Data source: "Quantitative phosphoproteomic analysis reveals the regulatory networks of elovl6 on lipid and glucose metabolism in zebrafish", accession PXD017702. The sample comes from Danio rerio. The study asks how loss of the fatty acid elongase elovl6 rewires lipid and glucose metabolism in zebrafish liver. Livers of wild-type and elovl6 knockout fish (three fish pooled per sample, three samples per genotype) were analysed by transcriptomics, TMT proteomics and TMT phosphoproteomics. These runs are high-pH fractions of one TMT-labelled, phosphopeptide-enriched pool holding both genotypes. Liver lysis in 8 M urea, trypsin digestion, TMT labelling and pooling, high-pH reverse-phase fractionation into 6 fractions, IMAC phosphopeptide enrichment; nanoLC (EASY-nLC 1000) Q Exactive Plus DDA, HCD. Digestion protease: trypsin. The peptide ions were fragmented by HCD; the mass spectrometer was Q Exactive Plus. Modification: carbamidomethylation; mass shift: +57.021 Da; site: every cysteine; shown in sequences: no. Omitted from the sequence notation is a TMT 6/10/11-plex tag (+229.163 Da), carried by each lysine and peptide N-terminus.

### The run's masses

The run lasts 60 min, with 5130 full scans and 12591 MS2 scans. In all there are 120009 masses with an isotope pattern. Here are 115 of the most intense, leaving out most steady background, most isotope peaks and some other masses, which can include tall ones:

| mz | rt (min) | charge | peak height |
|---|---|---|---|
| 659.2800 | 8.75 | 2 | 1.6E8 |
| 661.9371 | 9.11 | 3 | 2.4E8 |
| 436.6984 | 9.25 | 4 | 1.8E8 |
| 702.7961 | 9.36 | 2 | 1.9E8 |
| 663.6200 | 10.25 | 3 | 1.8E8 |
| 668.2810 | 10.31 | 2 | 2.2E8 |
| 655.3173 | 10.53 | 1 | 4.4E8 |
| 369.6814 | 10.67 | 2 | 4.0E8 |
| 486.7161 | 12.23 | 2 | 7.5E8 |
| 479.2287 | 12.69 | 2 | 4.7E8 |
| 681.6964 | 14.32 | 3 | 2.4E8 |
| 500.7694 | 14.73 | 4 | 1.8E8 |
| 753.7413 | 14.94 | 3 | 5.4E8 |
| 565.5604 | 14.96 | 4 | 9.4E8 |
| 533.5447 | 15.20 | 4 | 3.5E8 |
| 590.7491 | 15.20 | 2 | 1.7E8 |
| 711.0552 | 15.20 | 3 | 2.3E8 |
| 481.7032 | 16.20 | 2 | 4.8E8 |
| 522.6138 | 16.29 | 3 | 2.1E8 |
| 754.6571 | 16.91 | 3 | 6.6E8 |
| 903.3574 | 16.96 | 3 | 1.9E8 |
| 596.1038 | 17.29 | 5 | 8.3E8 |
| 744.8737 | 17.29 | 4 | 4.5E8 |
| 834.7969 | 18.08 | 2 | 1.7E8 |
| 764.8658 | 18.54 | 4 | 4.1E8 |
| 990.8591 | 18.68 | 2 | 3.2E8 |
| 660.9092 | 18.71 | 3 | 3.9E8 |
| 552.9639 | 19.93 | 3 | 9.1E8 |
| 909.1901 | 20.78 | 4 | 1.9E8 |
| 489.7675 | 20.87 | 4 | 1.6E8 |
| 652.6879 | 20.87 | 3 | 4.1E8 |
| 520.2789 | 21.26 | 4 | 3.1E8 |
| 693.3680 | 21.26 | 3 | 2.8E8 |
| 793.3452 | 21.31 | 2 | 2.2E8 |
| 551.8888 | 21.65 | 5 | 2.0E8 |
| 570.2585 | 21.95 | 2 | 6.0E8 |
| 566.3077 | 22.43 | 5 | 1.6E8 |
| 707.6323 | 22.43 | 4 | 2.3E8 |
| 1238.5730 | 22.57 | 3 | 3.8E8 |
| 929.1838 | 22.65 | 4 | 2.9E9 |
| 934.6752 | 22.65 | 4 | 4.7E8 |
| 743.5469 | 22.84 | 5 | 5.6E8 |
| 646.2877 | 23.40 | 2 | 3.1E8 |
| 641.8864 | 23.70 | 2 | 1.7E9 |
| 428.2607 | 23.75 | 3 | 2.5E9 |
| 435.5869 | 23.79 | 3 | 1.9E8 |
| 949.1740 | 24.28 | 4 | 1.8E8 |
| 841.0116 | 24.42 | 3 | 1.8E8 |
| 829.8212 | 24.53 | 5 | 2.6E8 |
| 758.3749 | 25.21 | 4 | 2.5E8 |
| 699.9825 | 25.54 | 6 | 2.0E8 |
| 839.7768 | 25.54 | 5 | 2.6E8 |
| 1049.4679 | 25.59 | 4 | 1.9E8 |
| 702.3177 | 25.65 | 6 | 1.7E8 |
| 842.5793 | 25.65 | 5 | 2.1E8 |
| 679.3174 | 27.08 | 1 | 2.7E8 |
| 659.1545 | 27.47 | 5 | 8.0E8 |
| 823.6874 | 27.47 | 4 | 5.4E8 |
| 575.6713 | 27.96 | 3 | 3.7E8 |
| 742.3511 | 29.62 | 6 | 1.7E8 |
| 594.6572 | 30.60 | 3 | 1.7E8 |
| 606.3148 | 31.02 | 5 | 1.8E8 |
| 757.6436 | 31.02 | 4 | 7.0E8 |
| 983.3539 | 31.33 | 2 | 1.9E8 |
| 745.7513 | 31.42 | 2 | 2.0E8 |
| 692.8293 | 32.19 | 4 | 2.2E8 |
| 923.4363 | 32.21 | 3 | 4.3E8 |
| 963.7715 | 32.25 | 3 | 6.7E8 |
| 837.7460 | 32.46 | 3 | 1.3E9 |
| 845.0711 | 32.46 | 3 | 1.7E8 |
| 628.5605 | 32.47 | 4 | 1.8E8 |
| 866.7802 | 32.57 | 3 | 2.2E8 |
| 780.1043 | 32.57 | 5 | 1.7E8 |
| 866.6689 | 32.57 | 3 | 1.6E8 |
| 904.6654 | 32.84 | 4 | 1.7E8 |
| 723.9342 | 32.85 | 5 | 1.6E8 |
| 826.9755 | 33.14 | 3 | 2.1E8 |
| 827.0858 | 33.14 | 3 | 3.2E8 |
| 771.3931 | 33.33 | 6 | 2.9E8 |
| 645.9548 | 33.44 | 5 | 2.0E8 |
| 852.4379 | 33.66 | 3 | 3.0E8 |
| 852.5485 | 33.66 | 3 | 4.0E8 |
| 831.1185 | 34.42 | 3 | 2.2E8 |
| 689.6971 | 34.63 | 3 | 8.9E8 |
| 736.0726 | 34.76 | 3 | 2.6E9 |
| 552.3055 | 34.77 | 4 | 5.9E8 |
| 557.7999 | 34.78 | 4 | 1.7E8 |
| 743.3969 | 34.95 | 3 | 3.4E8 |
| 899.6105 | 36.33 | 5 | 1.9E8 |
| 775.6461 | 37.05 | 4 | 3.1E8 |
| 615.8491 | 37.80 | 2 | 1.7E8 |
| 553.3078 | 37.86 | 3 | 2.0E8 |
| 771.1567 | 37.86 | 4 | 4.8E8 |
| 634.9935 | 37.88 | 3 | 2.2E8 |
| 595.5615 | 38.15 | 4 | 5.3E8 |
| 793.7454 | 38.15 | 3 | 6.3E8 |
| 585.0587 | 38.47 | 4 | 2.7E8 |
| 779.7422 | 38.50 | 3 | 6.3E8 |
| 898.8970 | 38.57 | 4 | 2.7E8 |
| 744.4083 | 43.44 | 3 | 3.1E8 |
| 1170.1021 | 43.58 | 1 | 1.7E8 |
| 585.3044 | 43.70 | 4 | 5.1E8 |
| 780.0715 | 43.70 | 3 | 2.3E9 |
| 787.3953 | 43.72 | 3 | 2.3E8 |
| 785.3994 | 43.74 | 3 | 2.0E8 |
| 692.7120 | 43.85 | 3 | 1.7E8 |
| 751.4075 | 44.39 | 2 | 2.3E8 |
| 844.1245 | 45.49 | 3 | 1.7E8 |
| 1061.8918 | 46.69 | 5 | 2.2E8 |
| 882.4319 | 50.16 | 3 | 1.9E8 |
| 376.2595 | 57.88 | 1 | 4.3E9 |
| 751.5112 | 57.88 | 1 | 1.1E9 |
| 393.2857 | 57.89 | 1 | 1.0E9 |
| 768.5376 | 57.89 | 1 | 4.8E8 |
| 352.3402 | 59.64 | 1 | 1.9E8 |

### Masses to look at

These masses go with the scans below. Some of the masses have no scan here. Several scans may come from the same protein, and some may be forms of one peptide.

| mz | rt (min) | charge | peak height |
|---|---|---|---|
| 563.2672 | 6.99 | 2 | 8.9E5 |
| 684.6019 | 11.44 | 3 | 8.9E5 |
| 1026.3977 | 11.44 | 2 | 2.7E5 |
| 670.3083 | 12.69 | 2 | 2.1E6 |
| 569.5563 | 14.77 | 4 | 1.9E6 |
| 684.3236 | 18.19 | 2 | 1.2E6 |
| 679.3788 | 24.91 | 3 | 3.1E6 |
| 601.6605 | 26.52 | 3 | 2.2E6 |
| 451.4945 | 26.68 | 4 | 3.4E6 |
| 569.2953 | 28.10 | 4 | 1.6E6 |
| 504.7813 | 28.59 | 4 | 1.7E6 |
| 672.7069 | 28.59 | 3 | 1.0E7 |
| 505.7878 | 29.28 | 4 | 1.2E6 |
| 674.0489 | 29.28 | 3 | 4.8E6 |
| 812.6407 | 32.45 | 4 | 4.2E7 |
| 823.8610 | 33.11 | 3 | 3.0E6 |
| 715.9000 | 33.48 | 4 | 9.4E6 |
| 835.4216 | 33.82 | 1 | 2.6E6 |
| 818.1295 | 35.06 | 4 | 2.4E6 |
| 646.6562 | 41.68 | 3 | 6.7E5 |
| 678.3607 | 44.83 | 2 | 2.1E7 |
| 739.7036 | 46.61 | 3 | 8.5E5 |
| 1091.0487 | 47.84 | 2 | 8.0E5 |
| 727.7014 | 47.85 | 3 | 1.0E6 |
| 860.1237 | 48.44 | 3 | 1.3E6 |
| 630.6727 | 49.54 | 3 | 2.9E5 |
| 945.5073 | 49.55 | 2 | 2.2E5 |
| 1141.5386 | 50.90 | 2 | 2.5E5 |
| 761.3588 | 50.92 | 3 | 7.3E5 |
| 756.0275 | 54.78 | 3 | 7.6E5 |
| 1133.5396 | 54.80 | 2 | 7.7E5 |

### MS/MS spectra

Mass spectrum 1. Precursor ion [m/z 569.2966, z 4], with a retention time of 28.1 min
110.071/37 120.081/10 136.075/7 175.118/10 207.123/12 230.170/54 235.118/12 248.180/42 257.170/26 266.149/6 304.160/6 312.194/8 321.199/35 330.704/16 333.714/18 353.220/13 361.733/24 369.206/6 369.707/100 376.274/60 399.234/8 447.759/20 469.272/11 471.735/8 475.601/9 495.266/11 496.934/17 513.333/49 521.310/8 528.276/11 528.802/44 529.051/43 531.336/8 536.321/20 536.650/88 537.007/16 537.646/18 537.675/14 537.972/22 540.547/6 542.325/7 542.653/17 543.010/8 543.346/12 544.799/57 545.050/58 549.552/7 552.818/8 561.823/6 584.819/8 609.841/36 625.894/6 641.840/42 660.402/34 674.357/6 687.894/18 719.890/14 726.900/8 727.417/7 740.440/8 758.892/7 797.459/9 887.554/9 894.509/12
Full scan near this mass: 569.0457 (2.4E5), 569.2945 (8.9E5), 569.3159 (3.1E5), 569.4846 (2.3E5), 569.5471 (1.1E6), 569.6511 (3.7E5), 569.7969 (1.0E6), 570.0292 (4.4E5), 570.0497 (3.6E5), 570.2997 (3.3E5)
ID: APS(ph)RN(deam)GM(ox)ILNPHFHK
Match probability: 0.90
From: Large ribosomal subunit protein eL13 (rpl13, Q90Z10)
Fragment matches: 369.707 [b5-H3PO4^2], 376.274 [y1], 545.050 [parent-H3PO4^4 isotope], 544.799 [parent-H3PO4^4], 230.170 [whole tag], 513.333 [y2], 641.840 [b10-H3PO4^2], 110.071 [Imm-H], 660.402 [y3], 257.170 [y2^2], 447.759 [y5^2], 687.894 [y10-CH4SO^2], 330.704 [y3^2], 719.890 [y10^2], 207.123 [internal PH-CO], 894.509 [y5], 235.118 [internal PH], 528.276 [b8-H3PO4^2], 120.081 [Imm-F], 797.459 [y4], 584.819 [b9-H3PO4^2], 312.194 [b4-H3PO4^2], 471.735 [b7-H3PO4^2], 399.234 [y4^2], 758.892 [b12-H3PO4^2]

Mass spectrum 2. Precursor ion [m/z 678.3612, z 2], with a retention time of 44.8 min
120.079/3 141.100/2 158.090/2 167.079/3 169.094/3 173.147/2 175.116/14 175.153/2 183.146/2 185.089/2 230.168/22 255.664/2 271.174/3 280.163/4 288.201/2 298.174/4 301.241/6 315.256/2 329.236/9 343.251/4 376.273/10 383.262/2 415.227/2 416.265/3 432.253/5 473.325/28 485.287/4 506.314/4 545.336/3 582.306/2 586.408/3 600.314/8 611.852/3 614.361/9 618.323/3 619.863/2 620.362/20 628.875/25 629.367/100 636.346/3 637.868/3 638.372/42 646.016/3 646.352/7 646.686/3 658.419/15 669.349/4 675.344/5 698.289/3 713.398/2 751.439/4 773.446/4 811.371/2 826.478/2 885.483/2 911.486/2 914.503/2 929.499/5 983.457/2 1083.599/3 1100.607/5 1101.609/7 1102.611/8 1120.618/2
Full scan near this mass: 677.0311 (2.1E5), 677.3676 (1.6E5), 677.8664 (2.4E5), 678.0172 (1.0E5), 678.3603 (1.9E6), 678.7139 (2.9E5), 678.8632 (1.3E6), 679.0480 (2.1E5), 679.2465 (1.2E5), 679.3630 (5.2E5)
ID: VSS(ph)DLLGSLR
Match probability: 0.95
From: Triacylglycerol hydrolase DDHD2 (ddhd2, A0AC58GLX6)
Fragment matches: 629.367 [parent-H3PO4^2], 230.168 [whole tag], 658.419 [y6], 175.116 [y1], 329.236 [b1], 600.314 [b4-H3PO4], 301.241 [a1], 432.253 [y4], 929.499 [y9-H3PO4], 485.287 [b3-H3PO4], 773.446 [y7], 669.349 [parent-H2O^2], 545.336 [y5], 271.174 [y2-NH3], 698.289 [b4], 416.265 [b2], 288.201 [y2], 713.398 [b5-H3PO4], 158.090 [y1-NH3], 811.371 [b5], 826.478 [b6-H3PO4], 415.227 [y4-NH3]

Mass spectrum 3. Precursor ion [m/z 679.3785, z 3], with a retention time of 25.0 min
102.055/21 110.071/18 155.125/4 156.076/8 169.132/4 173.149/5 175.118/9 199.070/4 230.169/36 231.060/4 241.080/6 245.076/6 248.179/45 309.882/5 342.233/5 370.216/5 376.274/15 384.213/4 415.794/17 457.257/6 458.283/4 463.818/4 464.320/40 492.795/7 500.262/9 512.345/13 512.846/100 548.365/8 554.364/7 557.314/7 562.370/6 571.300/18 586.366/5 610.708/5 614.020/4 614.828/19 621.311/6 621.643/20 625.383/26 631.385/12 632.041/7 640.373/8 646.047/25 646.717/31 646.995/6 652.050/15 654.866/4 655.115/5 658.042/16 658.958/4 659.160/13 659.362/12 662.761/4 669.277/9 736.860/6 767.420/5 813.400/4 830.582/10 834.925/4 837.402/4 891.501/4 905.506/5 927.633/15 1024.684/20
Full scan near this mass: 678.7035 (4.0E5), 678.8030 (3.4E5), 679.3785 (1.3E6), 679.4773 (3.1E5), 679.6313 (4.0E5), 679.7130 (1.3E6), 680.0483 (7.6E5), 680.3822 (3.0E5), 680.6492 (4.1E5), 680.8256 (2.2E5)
ID: GTS(ph)NPVM(ox)PPPKK
Match probability: 0.75
Alternative assignments: GT(ph)SNPVM(ox)PPPKK (confidence 0.25)
Too few site-determining ions to place the modification firmly.
From: Ras and Rab interactor 1 (rin1a, A0A8N7TEJ2)
Fragment matches under the best match: 512.846 [y5^2], 464.320 [y4^2], 230.169 [whole tag], 646.717 [parent-H3PO4^3], 1024.684 [y5], 571.300 [b4-H3PO4], 415.794 [y3^2], 658.042 [parent-CH4SO^3], 927.633 [y4], 376.274 [y1], 830.582 [y3], 669.277 [b4], 554.364 [y6-CH4SO^2], 457.257 [b3-H3PO4], 767.420 [b6-H3PO4], 586.366 [y6^2]

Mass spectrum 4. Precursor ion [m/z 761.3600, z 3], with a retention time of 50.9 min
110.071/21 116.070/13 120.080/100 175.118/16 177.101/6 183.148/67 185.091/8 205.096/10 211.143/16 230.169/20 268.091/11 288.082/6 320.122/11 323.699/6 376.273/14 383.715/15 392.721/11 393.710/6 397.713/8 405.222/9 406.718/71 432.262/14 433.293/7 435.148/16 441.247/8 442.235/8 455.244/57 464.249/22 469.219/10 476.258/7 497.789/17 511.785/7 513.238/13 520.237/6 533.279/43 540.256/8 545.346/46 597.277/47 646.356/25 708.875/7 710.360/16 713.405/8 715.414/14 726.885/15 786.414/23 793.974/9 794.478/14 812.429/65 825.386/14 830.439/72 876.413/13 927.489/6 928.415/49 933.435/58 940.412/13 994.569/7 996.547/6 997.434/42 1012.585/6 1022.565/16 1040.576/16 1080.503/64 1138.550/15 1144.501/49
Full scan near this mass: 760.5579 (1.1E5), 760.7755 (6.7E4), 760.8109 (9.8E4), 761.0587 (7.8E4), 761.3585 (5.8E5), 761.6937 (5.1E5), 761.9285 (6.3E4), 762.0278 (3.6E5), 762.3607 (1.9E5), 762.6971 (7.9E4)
ID: TTLTS(ph)DPIFGDDLGAFM(ox)R
Match probability: 0.85
Alternative assignments: TTLT(ph)SDPIFGDDLGAFM(ox)R (confidence 0.15)
Too few site-determining ions to place the modification firmly.
From: Fibrinogen alpha chain (fga, B8A5L6)
Fragment matches under the best match: 120.080 [Imm-F], 830.439 [b6-H3PO4], 1080.503 [y10-CH4SO], 933.435 [y9-CH4SO], 1144.501 [y10], 928.415 [b6], 597.277 [y5], 545.346 [b3], 533.279 [y5-CH4SO], 997.434 [y9], 230.169 [whole tag], 710.360 [y6], 1040.576 [b8-H3PO4], 175.118 [y1], 435.148 [internal FGDD], 1138.550 [b8], 432.262 [b2], 825.386 [y7], 715.414 [b5-H3PO4], 940.412 [y8], 876.413 [y8-CH4SO], 320.122 [internal FGD], 469.219 [y3], 405.222 [y3-CH4SO], 540.256 [y4], 476.258 [y4-CH4SO], 927.489 [b7-H3PO4], 288.082 [internal GDD]

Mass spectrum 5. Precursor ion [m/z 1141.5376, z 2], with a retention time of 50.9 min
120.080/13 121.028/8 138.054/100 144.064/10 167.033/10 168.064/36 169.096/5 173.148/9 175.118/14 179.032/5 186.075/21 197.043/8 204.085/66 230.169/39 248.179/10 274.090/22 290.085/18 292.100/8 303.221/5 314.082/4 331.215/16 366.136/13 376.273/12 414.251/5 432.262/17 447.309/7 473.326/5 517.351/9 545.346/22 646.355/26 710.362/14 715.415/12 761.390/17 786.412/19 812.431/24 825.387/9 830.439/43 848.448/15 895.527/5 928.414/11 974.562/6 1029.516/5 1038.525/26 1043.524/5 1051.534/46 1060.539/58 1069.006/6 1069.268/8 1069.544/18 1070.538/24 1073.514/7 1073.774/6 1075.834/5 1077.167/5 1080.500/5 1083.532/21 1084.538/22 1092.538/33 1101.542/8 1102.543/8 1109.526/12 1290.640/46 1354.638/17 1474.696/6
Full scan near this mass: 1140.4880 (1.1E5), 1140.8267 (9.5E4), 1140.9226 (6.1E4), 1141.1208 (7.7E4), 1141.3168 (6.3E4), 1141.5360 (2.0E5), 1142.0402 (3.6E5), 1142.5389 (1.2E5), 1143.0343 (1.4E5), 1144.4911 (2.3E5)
The same neutral mass as scan 4, in a different charge state and at about the same time. Recurring here: that scan's b2, b3, b6, y1, y6 and y7.
ID: TTLTS(ph)DPIFGDDLGAFM(ox)R
Match probability: 0.70
Alternative assignments: TTLT(ph)SDPIFGDDLGAFM(ox)R (confidence 0.20)
Too few site-determining ions to place the modification firmly.
From: Fibrinogen alpha chain (fga, B8A5L6)
Fragment matches under the best match: 1290.640 [y12-CH4SO], 830.439 [b6-H3PO4], 230.169 [whole tag], 1092.538 [parent-H3PO4^2], 545.346 [b3], 1354.638 [y12], 432.262 [b2], 761.390 [y7-CH4SO], 331.215 [b1], 175.118 [y1], 710.362 [y6], 120.080 [Imm-F], 715.415 [b5-H3PO4], 1109.526 [parent-CH4SO^2], 928.414 [b6], 517.351 [a3], 825.387 [y7], 303.221 [a1], 414.251 [b2-H2O], 1080.500 [y10-CH4SO]

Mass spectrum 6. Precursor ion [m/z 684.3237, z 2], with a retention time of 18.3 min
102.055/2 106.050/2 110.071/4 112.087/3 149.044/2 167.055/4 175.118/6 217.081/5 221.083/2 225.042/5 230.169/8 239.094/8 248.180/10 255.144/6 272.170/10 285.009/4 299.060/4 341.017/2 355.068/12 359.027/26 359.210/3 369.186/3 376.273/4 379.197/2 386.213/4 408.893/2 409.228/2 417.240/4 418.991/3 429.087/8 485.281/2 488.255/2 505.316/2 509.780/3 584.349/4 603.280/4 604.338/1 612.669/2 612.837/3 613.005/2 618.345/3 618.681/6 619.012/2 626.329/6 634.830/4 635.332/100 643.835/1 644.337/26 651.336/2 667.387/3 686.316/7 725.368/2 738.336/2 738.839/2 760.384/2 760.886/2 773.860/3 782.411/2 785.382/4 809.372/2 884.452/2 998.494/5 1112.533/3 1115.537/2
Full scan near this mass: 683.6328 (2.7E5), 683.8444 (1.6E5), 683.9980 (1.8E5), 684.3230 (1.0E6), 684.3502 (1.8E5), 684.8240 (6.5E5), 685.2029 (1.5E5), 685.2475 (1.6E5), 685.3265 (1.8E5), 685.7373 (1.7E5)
ID: EEDT(ph)VVNPR
Match probability: 0.99
From: Fibrinogen alpha chain (fga, B8A5L6)
Fragment matches: 635.332 [parent-H3PO4^2], 272.170 [y2], 230.169 [whole tag], 686.316 [b4-H3PO4], 175.118 [y1], 255.144 [y2-NH3], 998.494 [b7-H3PO4], 603.280 [b3], 785.382 [b5-H3PO4], 386.213 [y3], 584.349 [y5], 667.387 [y6-H3PO4], 112.087 [Imm-R-NH3], 369.186 [y3-NH3], 359.210 [b1], 102.055 [Imm-E], 488.255 [b2], 782.411 [y7-H3PO4], 884.452 [b6-H3PO4], 485.281 [y4]

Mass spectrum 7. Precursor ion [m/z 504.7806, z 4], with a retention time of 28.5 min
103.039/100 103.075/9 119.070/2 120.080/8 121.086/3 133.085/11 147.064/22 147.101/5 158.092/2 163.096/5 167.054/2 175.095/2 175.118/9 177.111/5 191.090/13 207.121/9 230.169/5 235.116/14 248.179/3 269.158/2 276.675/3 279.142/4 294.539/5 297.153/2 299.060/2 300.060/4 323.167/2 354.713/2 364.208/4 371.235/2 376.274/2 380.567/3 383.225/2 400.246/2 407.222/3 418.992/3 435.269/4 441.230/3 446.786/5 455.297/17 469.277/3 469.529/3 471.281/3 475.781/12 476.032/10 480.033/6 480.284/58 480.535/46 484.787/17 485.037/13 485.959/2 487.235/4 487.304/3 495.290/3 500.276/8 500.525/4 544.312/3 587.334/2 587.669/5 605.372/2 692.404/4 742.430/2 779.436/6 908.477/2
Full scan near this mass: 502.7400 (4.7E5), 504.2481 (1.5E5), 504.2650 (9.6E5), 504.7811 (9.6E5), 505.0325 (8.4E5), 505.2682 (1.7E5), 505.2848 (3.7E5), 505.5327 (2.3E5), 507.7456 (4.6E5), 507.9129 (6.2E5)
ID: RPS(ph)KTESSGIFLR
Match probability: 0.95
From: St5 protein (dennd2b, Q6DG80)
Fragment matches: 480.284 [parent-H3PO4^4], 480.535 [parent-H3PO4^4 isotope], 455.297 [b4-H3PO4^2], 175.118 [y1], 120.080 [Imm-F], 500.276 [parent-H2O^4], 779.436 [y7], 230.169 [whole tag], 435.269 [y3], 500.525 [parent-NH3^4], 692.404 [y6], 276.675 [b3-H3PO4^2], 495.290 [b4-H2O^2], 742.430 [b10-H3PO4^2], 605.372 [y5], 158.092 [y1-NH3], 908.477 [y8]

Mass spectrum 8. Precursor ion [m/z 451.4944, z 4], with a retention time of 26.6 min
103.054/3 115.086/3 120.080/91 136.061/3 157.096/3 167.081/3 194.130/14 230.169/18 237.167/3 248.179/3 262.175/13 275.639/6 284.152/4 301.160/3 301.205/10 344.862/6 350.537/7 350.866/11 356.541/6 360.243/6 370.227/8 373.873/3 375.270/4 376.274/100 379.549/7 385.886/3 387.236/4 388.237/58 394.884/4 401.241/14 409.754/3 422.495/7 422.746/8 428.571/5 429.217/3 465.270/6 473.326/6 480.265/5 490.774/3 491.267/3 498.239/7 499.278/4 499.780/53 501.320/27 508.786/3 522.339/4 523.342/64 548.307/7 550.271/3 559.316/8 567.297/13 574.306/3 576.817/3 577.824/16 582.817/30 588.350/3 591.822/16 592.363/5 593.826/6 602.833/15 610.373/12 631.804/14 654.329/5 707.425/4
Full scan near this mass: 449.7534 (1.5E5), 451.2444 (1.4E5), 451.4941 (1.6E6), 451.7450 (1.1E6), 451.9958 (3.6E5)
ID: ASLSGRQS(ph)PSFK
Match probability: 0.99
From: Serine/threonine-protein phosphatase 4 regulatory subunit 3 (smek1, Q5SP90)
Fragment matches: 376.274 [y1], 120.080 [Imm-F], 523.342 [y2], 388.237 [b2], 499.780 [b8-H3PO4^2], 501.320 [b3], 230.169 [whole tag], 591.822 [b10-H3PO4^2], 602.833 [y9-H3PO4^2], 401.241 [b6^2], 631.804 [b10-H2O^2], 262.175 [y2^2], 610.373 [y3], 301.205 [b1], 370.227 [b2-H2O], 559.316 [y8-H3PO4^2], 548.307 [b9-H3PO4^2], 473.326 [a3], 360.243 [a2], 465.270 [b7^2], 592.363 [y3-H2O], 707.425 [y4], 588.350 [b4], 301.160 [internal SGR], 429.217 [internal SGRQ]

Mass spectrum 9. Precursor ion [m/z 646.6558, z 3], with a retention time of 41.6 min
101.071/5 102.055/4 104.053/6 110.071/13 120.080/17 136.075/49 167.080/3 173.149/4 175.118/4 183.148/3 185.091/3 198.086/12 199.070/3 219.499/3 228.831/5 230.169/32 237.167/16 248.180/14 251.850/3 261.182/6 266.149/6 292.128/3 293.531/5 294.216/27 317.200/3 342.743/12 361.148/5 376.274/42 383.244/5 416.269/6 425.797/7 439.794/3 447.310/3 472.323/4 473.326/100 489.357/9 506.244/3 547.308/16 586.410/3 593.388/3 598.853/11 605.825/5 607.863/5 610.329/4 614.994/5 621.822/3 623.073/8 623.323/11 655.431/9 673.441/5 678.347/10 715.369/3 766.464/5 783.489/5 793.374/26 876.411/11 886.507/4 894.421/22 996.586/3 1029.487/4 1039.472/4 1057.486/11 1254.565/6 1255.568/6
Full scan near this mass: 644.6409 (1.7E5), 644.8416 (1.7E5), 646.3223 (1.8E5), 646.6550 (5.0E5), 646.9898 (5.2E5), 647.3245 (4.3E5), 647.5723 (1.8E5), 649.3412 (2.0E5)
ID: SVMMDTYQS(ph)LPK
Match probability: 0.99
From: Pleckstrin homology domain-containing family A member 7 isoform X1 (plekha7b, A0AB32TVT3)
Fragment matches: 473.326 [y2], 136.075 [Imm-Y], 376.274 [y1], 230.169 [whole tag], 793.374 [b5], 894.421 [b6], 237.167 [y2^2], 547.308 [b3], 876.411 [b6-H2O], 1057.486 [b7], 678.347 [b4], 655.431 [y4-H3PO4], 104.053 [Imm-M], 1255.568 [b9-H3PO4 isotope], 1254.565 [b9-H3PO4], 416.269 [b2], 101.071 [Imm-Q], 783.489 [y5-H3PO4], 1029.487 [a7], 1039.472 [b7-H2O], 586.410 [y3], 292.128 [internal YQ], 317.200 [b1]

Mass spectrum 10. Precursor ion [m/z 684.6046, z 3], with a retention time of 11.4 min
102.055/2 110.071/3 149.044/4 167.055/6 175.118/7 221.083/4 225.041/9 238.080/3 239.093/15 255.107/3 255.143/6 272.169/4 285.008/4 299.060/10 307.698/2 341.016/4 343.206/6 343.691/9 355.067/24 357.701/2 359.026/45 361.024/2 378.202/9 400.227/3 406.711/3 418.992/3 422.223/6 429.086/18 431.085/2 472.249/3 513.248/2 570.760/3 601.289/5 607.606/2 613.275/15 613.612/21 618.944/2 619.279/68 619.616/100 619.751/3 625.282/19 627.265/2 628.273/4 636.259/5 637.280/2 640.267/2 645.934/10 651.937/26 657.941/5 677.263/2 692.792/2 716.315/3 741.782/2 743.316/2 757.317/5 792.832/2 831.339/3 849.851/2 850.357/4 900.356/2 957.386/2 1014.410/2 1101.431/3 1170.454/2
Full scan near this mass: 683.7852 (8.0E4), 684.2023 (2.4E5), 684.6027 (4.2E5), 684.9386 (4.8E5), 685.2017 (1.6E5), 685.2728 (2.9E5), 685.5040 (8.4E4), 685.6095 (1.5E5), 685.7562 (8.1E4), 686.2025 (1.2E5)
ID: NARDS(ph)GSGS(ph)DDEEAPR
Match probability: 0.85
Alternative assignments: NARDS(ph)GS(ph)GSDDEEAPR (confidence 0.10)
Too few site-determining ions to place the modification firmly.
From: RNA polymerase-associated protein CTR9 homolog (ctr9, A3KDM3)
Fragment matches under the best match: 651.937 [parent-H3PO4^3], 378.202 [b5-H3PO4^2], 343.691 [b4^2], 175.118 [y1], 343.206 [y3], 255.143 [y2-NH3], 601.289 [y5], 272.169 [y2], 472.249 [y4], 406.711 [b6-H3PO4^2], 1101.431 [y11-H3PO4], 619.751 [b10-H3PO4^2], 716.315 [y6], 831.339 [y7], 957.386 [y9-H3PO4], 900.356 [y8-H3PO4], 677.263 [b11-H3PO4^2], 741.782 [b12-H3PO4^2], 102.055 [Imm-E]

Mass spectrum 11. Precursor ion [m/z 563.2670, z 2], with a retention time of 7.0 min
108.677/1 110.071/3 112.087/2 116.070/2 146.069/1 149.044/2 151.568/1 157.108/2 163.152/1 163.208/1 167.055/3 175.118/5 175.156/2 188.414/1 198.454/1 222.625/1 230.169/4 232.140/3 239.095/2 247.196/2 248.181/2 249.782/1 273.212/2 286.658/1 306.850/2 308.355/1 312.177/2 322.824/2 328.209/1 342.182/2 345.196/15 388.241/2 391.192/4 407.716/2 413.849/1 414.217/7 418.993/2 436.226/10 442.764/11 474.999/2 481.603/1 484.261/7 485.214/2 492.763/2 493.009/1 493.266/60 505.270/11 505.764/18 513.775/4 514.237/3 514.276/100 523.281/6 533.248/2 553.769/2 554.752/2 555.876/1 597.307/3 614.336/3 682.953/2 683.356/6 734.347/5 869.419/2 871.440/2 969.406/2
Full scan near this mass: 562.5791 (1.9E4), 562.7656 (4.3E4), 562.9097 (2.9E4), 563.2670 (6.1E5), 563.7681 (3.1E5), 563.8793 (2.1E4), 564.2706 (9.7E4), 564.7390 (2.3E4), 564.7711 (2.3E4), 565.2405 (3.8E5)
ID: DS(ph)PERGR
Match probability: 0.80
From: RNA-binding protein 5 (rbm5, A0A8M1NE58), if the peptide is right
Fragment matches: 514.276 [parent-H3PO4^2], 345.196 [b1], 414.217 [b2-H3PO4], 683.356 [y6-H3PO4], 175.118 [y1], 230.169 [whole tag], 614.336 [y5], 597.307 [y5-NH3], 232.140 [y2], 342.182 [y6-H3PO4^2], 554.752 [parent-NH3^2], 388.241 [y3], 112.087 [Imm-R-NH3], 157.108 [y1-H2O]

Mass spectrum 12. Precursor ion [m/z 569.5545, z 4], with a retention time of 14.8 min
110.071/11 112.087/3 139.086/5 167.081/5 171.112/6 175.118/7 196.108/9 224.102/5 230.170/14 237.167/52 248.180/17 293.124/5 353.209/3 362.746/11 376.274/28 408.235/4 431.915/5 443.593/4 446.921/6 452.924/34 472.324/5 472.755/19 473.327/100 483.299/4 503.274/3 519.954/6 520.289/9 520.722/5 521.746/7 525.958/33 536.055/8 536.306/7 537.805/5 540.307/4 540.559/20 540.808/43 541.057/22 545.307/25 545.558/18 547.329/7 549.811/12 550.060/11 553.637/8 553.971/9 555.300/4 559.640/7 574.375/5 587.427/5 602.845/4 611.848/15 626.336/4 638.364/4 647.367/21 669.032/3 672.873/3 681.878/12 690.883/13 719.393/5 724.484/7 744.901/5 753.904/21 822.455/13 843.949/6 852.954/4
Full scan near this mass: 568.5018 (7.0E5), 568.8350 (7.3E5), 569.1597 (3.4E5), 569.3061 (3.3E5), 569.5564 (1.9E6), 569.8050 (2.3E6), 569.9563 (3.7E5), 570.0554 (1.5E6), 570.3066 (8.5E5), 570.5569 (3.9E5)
ID: no reliable match

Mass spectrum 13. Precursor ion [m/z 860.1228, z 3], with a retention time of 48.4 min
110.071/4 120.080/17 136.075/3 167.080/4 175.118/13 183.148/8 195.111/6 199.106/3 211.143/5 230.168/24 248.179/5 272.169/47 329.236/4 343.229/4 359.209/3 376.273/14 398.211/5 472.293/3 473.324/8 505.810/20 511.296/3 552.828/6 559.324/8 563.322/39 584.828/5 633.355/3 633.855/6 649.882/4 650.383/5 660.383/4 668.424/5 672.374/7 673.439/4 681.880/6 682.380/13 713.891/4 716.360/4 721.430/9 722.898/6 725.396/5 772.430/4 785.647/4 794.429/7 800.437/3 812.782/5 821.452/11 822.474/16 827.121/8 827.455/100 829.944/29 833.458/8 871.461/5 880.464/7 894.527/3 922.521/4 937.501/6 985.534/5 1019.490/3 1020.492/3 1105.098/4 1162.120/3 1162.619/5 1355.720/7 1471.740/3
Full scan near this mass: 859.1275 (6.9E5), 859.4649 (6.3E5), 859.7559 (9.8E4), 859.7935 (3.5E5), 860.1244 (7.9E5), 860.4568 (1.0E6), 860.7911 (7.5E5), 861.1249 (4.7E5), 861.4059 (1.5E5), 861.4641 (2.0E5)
ID: VTVRPLDDFATVDTPILGS(ph)PR
Match probability: 0.99
From: Pleckstrin homology domain-containing family A member 7 isoform X1 (plekha7b, A0AB32TVT3)
Fragment matches: 827.455 [parent-H3PO4^3], 272.169 [y2], 563.322 [b8^2], 829.944 [b13^2], 230.168 [whole tag], 505.810 [b7^2], 120.080 [Imm-F], 822.474 [y8-H3PO4], 175.118 [y1], 721.430 [y7-H3PO4], 183.148 [internal PL-CO], 1355.720 [y13-H3PO4], 880.464 [b14^2], 672.374 [b10^2], 937.501 [y9-H3PO4], 722.898 [b11^2], 211.143 [internal PL], 871.461 [b14-H2O^2], 398.211 [y4-H3PO4], 985.534 [b16^2], 668.424 [b4-NH3], 343.229 [b4^2], 329.236 [b1], 713.891 [b11-H2O^2], 1105.098 [b19-H3PO4^2], 772.430 [b12^2], 199.106 [internal TP], 511.296 [y5-H3PO4]

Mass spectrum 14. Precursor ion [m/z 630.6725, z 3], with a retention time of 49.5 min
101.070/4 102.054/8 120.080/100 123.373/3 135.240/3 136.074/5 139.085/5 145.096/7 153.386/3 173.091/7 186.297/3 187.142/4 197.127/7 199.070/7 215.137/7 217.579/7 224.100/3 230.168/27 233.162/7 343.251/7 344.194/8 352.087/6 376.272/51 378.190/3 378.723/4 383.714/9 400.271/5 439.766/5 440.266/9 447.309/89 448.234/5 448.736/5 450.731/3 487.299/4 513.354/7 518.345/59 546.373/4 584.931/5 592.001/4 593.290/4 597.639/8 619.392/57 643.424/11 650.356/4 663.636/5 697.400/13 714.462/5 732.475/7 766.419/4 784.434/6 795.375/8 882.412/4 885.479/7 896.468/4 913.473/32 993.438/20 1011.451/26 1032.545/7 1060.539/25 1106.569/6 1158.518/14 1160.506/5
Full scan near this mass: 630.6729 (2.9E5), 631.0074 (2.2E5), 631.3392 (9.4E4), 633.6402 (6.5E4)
ID: LGIS(ph)DSEFLTAAK
Match probability: 0.99
From: Fibrinogen alpha chain (fga, B8A5L6)
Fragment matches: 120.080 [Imm-F], 447.309 [y2], 518.345 [y3], 619.392 [y4], 376.272 [y1], 913.473 [b7-H3PO4], 230.168 [whole tag], 1011.451 [b7], 1060.539 [b8-H3PO4], 993.438 [b7-H2O], 1158.518 [b8], 697.400 [b5-H3PO4], 795.375 [b5], 102.054 [Imm-E], 513.354 [b3], 173.091 [internal TA], 732.475 [y5], 215.137 [internal LT], 197.127 [internal LT-H2O], 343.251 [b1], 145.096 [internal TA-CO], 784.434 [b6-H3PO4], 714.462 [y5-H2O], 400.271 [b2], 882.412 [b6], 187.142 [internal LT-CO]

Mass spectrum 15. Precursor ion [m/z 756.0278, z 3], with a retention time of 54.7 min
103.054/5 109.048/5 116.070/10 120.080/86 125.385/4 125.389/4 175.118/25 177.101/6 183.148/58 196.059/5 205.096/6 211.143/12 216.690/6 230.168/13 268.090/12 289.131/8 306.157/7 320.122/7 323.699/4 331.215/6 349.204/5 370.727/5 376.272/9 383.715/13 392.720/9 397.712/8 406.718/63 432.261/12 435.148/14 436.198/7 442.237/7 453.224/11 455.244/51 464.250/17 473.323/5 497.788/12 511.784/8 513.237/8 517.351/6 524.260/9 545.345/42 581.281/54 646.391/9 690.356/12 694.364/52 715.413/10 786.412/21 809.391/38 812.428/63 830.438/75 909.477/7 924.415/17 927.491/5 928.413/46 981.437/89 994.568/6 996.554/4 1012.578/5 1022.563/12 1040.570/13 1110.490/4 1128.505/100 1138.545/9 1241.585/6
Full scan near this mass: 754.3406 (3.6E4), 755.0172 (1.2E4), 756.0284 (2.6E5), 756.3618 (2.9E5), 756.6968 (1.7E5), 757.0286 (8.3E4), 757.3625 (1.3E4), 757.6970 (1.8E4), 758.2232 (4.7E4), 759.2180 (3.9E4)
Compared with scan 4, this peptide measures about 16.00 Da lighter. Shared peaks include scan 4's b2, b3, b6, b8 and y1. Shifted by that mass: scan 4's y3 to 453.224, y4 to 524.260, y5 to 581.281, y6 to 694.364, y7 to 809.391.
ID: TTLTS(ph)DPIFGDDLGAFMR
Match probability: 0.98
From: Fibrinogen alpha chain (fga, B8A5L6)
Fragment matches: 1128.505 [y10], 981.437 [y9], 120.080 [Imm-F], 830.438 [b6-H3PO4], 183.148 [internal PI-CO], 581.281 [y5], 694.364 [y6], 928.413 [b6], 545.345 [b3], 809.391 [y7], 175.118 [y1], 924.415 [y8], 435.148 [internal FGDD], 230.168 [whole tag], 1040.570 [b8-H3PO4], 432.261 [b2], 211.143 [internal PI], 453.224 [y3], 715.413 [b5-H3PO4], 646.391 [b4], 1138.545 [b8], 524.260 [y4], 289.131 [y2-NH3], 306.157 [y2], 320.122 [internal FGD], 436.198 [y3-NH3], 331.215 [b1], 177.101 [internal FG-CO], 205.096 [internal FG], 1241.585 [y11], 517.351 [a3], 927.491 [b7-H3PO4], 1110.490 [y10-H2O]

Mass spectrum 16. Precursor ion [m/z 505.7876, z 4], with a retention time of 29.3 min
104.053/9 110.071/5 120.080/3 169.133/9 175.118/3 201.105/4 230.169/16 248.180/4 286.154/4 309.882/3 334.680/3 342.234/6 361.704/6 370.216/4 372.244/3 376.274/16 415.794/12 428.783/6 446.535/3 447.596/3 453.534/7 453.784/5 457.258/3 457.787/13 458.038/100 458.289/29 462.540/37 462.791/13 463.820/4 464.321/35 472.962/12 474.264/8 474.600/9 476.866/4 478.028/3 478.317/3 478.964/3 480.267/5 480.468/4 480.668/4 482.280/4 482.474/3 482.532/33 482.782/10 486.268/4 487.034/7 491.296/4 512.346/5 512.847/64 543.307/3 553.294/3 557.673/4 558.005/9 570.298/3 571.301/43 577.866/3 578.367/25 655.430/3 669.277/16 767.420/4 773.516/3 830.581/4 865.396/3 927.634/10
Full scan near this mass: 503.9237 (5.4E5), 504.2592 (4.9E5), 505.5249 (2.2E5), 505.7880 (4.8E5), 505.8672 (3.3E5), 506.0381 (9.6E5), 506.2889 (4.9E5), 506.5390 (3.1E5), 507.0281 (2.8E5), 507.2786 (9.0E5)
ID: GTS(ph)NPVMPPPKK
Match probability: 0.70
Alternative assignments: GT(ph)SNPVMPPPKK (confidence 0.30)
Too few site-determining ions to place the modification firmly.
From: Ras and Rab interactor 1 (rin1a, A0A8N7TEJ2)
Fragment matches under the best match: 512.847 [y5^2], 571.301 [b4-H3PO4], 464.321 [y4^2], 578.367 [y6^2], 376.274 [y1], 669.277 [b4], 230.169 [whole tag], 415.794 [y3^2], 927.634 [y4], 104.053 [Imm-M], 342.234 [y5^3], 830.581 [y3], 767.420 [b6-H3PO4], 865.396 [b6], 457.258 [b3-H3PO4], 309.882 [y4^3]

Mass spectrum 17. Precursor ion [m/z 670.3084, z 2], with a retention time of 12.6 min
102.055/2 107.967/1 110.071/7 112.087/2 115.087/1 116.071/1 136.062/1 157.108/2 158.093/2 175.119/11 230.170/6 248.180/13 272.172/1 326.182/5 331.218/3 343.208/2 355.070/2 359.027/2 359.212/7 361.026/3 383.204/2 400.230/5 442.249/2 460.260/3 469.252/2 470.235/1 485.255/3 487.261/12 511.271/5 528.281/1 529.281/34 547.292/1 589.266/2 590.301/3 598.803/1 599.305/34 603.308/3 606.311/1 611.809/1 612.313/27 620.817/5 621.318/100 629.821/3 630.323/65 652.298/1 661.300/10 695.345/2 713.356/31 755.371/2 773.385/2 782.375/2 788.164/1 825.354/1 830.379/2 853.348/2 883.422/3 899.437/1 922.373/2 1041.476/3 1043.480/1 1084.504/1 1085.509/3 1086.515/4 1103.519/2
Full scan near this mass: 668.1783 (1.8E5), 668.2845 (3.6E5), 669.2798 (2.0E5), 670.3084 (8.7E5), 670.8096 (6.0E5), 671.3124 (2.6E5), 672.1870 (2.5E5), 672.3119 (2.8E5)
ID: ETS(ph)PESGPAR
Match probability: 0.99
From: Rap guanine nucleotide exchange factor-like 1 (rapgefl1, A0AC58J1V0)
Fragment matches: 621.318 [parent-H3PO4^2], 529.281 [b3-H3PO4], 713.356 [y7], 487.261 [y5], 175.119 [y1], 661.300 [parent-H2O^2], 359.212 [b1], 230.170 [whole tag], 400.230 [y4], 326.182 [y3-NH3], 331.218 [a1], 883.422 [y9-H3PO4], 460.260 [b2], 383.204 [y4-NH3], 112.087 [Imm-R-NH3], 782.375 [y8-H3PO4], 853.348 [b5], 922.373 [b6-H2O], 469.252 [y5-H2O], 755.371 [b5-H3PO4], 343.208 [y3], 102.055 [Imm-E], 695.345 [y7-H2O], 442.249 [b2-H2O], 158.093 [y1-NH3], 157.108 [y1-H2O], 899.437 [b7-H3PO4], 470.235 [y5-NH3], 825.354 [a5]

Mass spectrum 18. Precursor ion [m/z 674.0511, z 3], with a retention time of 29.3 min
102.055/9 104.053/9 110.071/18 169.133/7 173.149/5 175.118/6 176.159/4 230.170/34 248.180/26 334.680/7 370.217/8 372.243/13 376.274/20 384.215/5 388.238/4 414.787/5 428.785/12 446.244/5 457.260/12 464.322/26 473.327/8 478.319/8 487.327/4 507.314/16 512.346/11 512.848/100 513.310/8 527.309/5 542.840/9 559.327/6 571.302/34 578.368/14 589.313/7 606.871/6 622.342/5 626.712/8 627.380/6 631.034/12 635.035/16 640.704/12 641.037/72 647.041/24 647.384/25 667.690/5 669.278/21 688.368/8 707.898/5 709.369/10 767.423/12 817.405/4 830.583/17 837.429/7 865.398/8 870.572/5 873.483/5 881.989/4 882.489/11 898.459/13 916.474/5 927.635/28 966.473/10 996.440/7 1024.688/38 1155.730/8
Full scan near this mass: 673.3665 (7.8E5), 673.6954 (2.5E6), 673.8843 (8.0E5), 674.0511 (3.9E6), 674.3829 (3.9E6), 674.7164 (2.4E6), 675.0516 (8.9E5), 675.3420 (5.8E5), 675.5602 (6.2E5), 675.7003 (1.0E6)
ID: GTS(ph)NPVMPPPKK
Match probability: 0.90
From: Ras and Rab interactor 1 (rin1a, A0A8N7TEJ2)
Fragment matches: 512.848 [y5^2], 1024.688 [y5], 230.170 [whole tag], 571.302 [b4-H3PO4], 927.635 [y4], 464.322 [y4^2], 669.278 [b4], 376.274 [y1], 830.583 [y3], 578.368 [y6^2], 898.459 [b7-H3PO4], 767.423 [b6-H3PO4], 457.260 [b3-H3PO4], 104.053 [Imm-M], 1155.730 [y6], 865.398 [b6], 996.440 [b7], 388.238 [b2]

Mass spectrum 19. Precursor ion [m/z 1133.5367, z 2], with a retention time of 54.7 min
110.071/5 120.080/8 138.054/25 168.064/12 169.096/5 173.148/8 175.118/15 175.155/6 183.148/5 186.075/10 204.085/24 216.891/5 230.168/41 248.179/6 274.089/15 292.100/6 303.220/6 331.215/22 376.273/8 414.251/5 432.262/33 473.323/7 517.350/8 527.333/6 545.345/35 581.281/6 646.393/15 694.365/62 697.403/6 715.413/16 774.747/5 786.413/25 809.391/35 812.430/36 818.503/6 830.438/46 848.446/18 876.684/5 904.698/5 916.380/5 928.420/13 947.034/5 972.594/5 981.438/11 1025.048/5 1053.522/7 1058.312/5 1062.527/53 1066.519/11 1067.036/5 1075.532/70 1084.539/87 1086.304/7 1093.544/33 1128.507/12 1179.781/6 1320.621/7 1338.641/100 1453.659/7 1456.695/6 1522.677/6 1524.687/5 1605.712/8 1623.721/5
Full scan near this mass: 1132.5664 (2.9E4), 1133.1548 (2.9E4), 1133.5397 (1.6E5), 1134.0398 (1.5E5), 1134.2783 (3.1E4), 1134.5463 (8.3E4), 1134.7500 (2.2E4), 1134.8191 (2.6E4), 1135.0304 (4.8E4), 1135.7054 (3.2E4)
The same neutral mass as scan 15, at another charge and at about the same time. Shared peaks include scan 15's b4, b6, y1, y5, y6, y7, y9 and y10.
ID: TTLTS(ph)DPIFGDDLGAFMR
Match probability: 0.99
From: Fibrinogen alpha chain (fga, B8A5L6)
Fragment matches: 1338.641 [y12], 1084.539 [parent-H3PO4^2], 694.365 [y6], 830.438 [b6-H3PO4], 230.168 [whole tag], 809.391 [y7], 545.345 [b3], 432.262 [b2], 331.215 [b1], 715.413 [b5-H3PO4], 175.118 [y1], 646.393 [b4], 928.420 [b6], 1128.507 [y10], 981.438 [y9], 120.080 [Imm-F], 517.350 [a3], 1453.659 [y13], 1320.621 [y12-H2O], 1522.677 [y14-H3PO4], 581.281 [y5], 527.333 [b3-H2O], 303.220 [a1], 414.251 [b2-H2O], 1623.721 [y15-H3PO4]

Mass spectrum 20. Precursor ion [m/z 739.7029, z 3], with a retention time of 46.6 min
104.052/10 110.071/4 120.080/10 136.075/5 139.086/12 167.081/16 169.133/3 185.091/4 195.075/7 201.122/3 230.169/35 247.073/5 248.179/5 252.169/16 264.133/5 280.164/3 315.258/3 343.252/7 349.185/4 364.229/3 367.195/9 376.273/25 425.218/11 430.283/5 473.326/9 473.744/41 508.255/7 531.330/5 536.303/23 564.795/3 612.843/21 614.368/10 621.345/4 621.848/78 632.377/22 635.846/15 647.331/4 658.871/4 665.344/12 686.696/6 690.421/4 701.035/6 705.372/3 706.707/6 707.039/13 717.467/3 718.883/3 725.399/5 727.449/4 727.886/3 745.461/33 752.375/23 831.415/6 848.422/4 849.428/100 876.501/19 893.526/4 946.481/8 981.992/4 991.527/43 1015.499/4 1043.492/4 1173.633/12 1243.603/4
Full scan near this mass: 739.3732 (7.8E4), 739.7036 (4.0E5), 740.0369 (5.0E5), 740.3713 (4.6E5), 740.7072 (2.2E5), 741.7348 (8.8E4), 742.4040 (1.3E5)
ID: ISTTLMDIS(ph)PPSECK
Match probability: 0.99
From: Guanidinoacetate N-methyltransferase (gamt, Q71N41)
Fragment matches: 849.428 [y5], 991.527 [b7], 473.744 [y6^2], 230.169 [whole tag], 745.461 [b5], 376.273 [y1], 752.375 [y4], 536.303 [y2], 632.377 [b4], 876.501 [b6], 167.081 [internal PS-H2O], 707.039 [parent-H3PO4^3], 665.344 [y3], 1173.633 [b9-H3PO4], 425.218 [y5^2], 104.052 [Imm-M], 614.368 [b4-H2O], 946.481 [y6], 508.255 [y7-H3PO4^2], 343.252 [b1], 831.415 [y5-H2O], 430.283 [b2], 531.330 [b3], 247.073 [internal MD], 1243.603 [y9-H3PO4], 727.449 [b5-H2O], 185.091 [internal PS], 1015.499 [y7-H3PO4], 647.331 [y3-H2O], 564.795 [y8-H3PO4^2], 315.258 [a1], 717.467 [a5]

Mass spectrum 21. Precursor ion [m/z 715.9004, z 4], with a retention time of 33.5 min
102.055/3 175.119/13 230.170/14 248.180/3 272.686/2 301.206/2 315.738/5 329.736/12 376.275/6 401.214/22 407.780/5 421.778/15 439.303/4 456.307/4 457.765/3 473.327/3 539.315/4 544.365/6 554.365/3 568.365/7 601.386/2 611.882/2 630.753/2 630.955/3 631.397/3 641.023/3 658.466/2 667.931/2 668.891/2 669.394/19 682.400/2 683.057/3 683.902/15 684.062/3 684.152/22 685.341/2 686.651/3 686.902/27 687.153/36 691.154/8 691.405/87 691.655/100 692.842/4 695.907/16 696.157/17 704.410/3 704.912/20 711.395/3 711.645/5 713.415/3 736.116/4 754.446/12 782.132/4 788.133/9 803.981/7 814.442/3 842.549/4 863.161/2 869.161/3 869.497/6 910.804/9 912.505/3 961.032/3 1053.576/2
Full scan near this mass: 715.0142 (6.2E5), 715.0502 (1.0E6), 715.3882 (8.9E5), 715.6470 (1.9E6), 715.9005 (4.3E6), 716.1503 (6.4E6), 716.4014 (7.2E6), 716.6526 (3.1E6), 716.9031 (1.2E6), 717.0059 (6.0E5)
ID: AKPSPPVSDAVVIEKSS(ph)PER
Match probability: 0.85
Alternative assignments: AKPSPPVSDAVVIEKS(ph)SPER (confidence 0.15)
Too few site-determining ions to place the modification firmly.
From: Zinc finger CCCH domain-containing protein 11A (zc3h11a, A0ACD6B699)
Fragment matches under the best match: 691.655 [parent-H3PO4^4 isotope], 691.405 [parent-H3PO4^4], 401.214 [y3], 704.912 [b10^2], 669.394 [b9^2], 695.907 [b10-H2O^2], 421.778 [b4^2], 230.170 [whole tag], 175.119 [y1], 754.446 [b11^2], 329.736 [b2^2], 568.365 [b7^2], 803.981 [b12^2], 711.645 [parent-NH3^4], 842.549 [b4], 736.116 [b15^3], 961.032 [y16-H3PO4^2], 713.415 [y11-H3PO4^2], 711.395 [parent-H2O^4], 912.505 [y15-H3PO4^2], 102.055 [Imm-E], 457.765 [y6-H3PO4^2], 814.442 [y13-H3PO4^2], 658.466 [b2], 611.882 [b8^2], 301.206 [b1]

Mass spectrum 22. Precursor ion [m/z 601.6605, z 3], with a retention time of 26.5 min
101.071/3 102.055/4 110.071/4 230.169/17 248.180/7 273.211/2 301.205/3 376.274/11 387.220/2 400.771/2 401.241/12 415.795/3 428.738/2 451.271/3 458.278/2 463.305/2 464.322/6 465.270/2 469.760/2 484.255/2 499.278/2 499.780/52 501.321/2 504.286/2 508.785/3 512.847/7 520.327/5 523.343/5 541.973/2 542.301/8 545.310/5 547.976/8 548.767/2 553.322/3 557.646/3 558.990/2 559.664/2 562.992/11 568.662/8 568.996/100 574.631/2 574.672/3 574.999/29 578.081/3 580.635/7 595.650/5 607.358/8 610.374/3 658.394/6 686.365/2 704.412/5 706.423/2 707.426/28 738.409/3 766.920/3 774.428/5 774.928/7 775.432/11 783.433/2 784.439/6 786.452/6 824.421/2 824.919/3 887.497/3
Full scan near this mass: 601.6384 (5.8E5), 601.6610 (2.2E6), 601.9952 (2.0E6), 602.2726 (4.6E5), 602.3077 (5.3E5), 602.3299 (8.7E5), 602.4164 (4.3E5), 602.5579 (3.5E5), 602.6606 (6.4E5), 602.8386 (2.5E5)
The same neutral mass as scan 8, in a different charge state and at about the same time. The peaks in common include that scan's b1, b3, b6^2, b7^2, y1, y2, y3 and y4.
ID: ASLSGRQS(ph)PSFK
Match probability: 0.90
From: Serine/threonine-protein phosphatase 4 regulatory subunit 3 (smek1, Q5SP90)
Fragment matches: 568.996 [parent-H3PO4^3], 499.780 [b8-H3PO4^2], 707.426 [y4], 230.169 [whole tag], 401.241 [b6^2], 376.274 [y1], 523.343 [y2], 595.650 [parent-H2O^3], 610.374 [y3], 301.205 [b1], 101.071 [Imm-Q], 501.321 [b3], 548.767 [b8^2], 465.270 [b7^2], 273.211 [a1]

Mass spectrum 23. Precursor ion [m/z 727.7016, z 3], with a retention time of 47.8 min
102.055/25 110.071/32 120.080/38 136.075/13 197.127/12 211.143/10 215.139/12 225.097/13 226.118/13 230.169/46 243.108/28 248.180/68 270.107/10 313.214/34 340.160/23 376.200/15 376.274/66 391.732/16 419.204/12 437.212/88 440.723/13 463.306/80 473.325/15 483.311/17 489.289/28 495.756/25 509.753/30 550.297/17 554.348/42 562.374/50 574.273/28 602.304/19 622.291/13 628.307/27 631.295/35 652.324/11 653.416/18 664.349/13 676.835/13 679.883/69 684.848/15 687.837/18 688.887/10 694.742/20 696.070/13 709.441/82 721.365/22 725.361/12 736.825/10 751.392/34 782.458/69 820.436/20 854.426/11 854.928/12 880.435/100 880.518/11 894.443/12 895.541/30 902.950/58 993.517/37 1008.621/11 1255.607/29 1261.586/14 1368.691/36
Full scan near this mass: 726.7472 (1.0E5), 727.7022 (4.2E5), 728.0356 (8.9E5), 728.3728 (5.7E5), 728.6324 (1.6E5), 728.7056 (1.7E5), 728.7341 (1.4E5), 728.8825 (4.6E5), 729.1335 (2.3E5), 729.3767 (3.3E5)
ID: ADFTGVS(ph)EENIFVSK
Match probability: 0.99
From: Thyroxine-binding globulin (serpina7, F8W5C3)
Fragment matches: 709.441 [y4], 463.306 [y2], 376.274 [y1], 562.374 [y3], 230.169 [whole tag], 120.080 [Imm-F], 102.055 [Imm-E], 721.365 [b5], 820.436 [b6], 1261.586 [b10-H3PO4], 664.349 [b4]

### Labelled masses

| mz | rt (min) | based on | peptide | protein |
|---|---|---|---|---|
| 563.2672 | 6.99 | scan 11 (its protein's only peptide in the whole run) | DS(ph)PERGR (uncertain) | rbm5, if the peptide is right (rests on one peptide) |
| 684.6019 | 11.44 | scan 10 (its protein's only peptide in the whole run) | NARDS(ph)GSGS(ph)DDEEAPR (site uncertain) | ctr9 (rests on one peptide) |
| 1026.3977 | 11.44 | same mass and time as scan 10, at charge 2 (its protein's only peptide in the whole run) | NARDS(ph)GSGS(ph)DDEEAPR (site uncertain) | ctr9 (rests on one peptide) |
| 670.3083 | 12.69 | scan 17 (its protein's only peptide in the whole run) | ETS(ph)PESGPAR | rapgefl1 (rests on one peptide) |
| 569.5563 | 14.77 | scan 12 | unassigned | - |
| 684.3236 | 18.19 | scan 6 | EEDT(ph)VVNPR | fga |
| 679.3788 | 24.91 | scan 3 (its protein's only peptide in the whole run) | GTS(ph)NPVM(ox)PPPKK (site uncertain) | rin1a (rests on one peptide) |
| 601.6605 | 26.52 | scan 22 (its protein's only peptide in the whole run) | ASLSGRQS(ph)PSFK | smek1 (rests on one peptide) |
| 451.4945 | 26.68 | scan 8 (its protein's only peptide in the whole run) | ASLSGRQS(ph)PSFK | smek1 (rests on one peptide) |
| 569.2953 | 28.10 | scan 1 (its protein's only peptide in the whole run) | APS(ph)RN(deam)GM(ox)ILNPHFHK | rpl13 (rests on one peptide) |
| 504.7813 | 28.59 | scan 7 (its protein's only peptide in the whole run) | RPS(ph)KTESSGIFLR | dennd2b (rests on one peptide) |
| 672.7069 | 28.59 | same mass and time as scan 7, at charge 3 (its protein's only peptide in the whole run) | RPS(ph)KTESSGIFLR | dennd2b (rests on one peptide) |
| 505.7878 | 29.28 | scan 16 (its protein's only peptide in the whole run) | GTS(ph)NPVMPPPKK (site uncertain) | rin1a (rests on one peptide) |
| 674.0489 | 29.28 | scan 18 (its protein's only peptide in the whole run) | GTS(ph)NPVMPPPKK | rin1a (rests on one peptide) |
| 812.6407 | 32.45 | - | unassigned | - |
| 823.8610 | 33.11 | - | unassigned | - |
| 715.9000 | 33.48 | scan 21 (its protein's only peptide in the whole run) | AKPSPPVSDAVVIEKSS(ph)PER (site uncertain) | zc3h11a (rests on one peptide) |
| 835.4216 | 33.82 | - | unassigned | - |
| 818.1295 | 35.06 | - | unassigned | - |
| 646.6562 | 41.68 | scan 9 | SVMMDTYQS(ph)LPK | plekha7b |
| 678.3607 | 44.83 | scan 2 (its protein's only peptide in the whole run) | VSS(ph)DLLGSLR | ddhd2 (rests on one peptide) |
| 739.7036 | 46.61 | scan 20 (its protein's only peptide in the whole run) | ISTTLMDIS(ph)PPSECK | gamt (rests on one peptide) |
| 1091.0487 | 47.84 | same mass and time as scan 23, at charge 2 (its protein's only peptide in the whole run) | ADFTGVS(ph)EENIFVSK | serpina7 (rests on one peptide) |
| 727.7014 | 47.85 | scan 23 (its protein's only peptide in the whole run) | ADFTGVS(ph)EENIFVSK | serpina7 (rests on one peptide) |
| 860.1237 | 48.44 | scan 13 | VTVRPLDDFATVDTPILGS(ph)PR | plekha7b |
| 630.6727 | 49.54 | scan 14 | LGIS(ph)DSEFLTAAK | fga |
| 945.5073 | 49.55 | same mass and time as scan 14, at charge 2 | LGIS(ph)DSEFLTAAK | fga |
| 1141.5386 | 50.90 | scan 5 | TTLTS(ph)DPIFGDDLGAFM(ox)R (site uncertain) | fga |
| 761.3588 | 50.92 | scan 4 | TTLTS(ph)DPIFGDDLGAFM(ox)R (site uncertain) | fga |
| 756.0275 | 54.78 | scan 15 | TTLTS(ph)DPIFGDDLGAFMR | fga |
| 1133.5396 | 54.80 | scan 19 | TTLTS(ph)DPIFGDDLGAFMR | fga |

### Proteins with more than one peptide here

- Scans 4, 5, 6, 14, 15 and 19: 3 peptides of Fibrinogen alpha chain (fga, B8A5L6). These scans cover residues 20-28, 323-335 and 407-424 of its 684 residues.
- Scans 9 and 13: 2 peptides of Pleckstrin homology domain-containing family A member 7 isoform X1 (plekha7b, A0AB32TVT3). These scans cover residues 455-466 and 586-606 of its 1370 residues.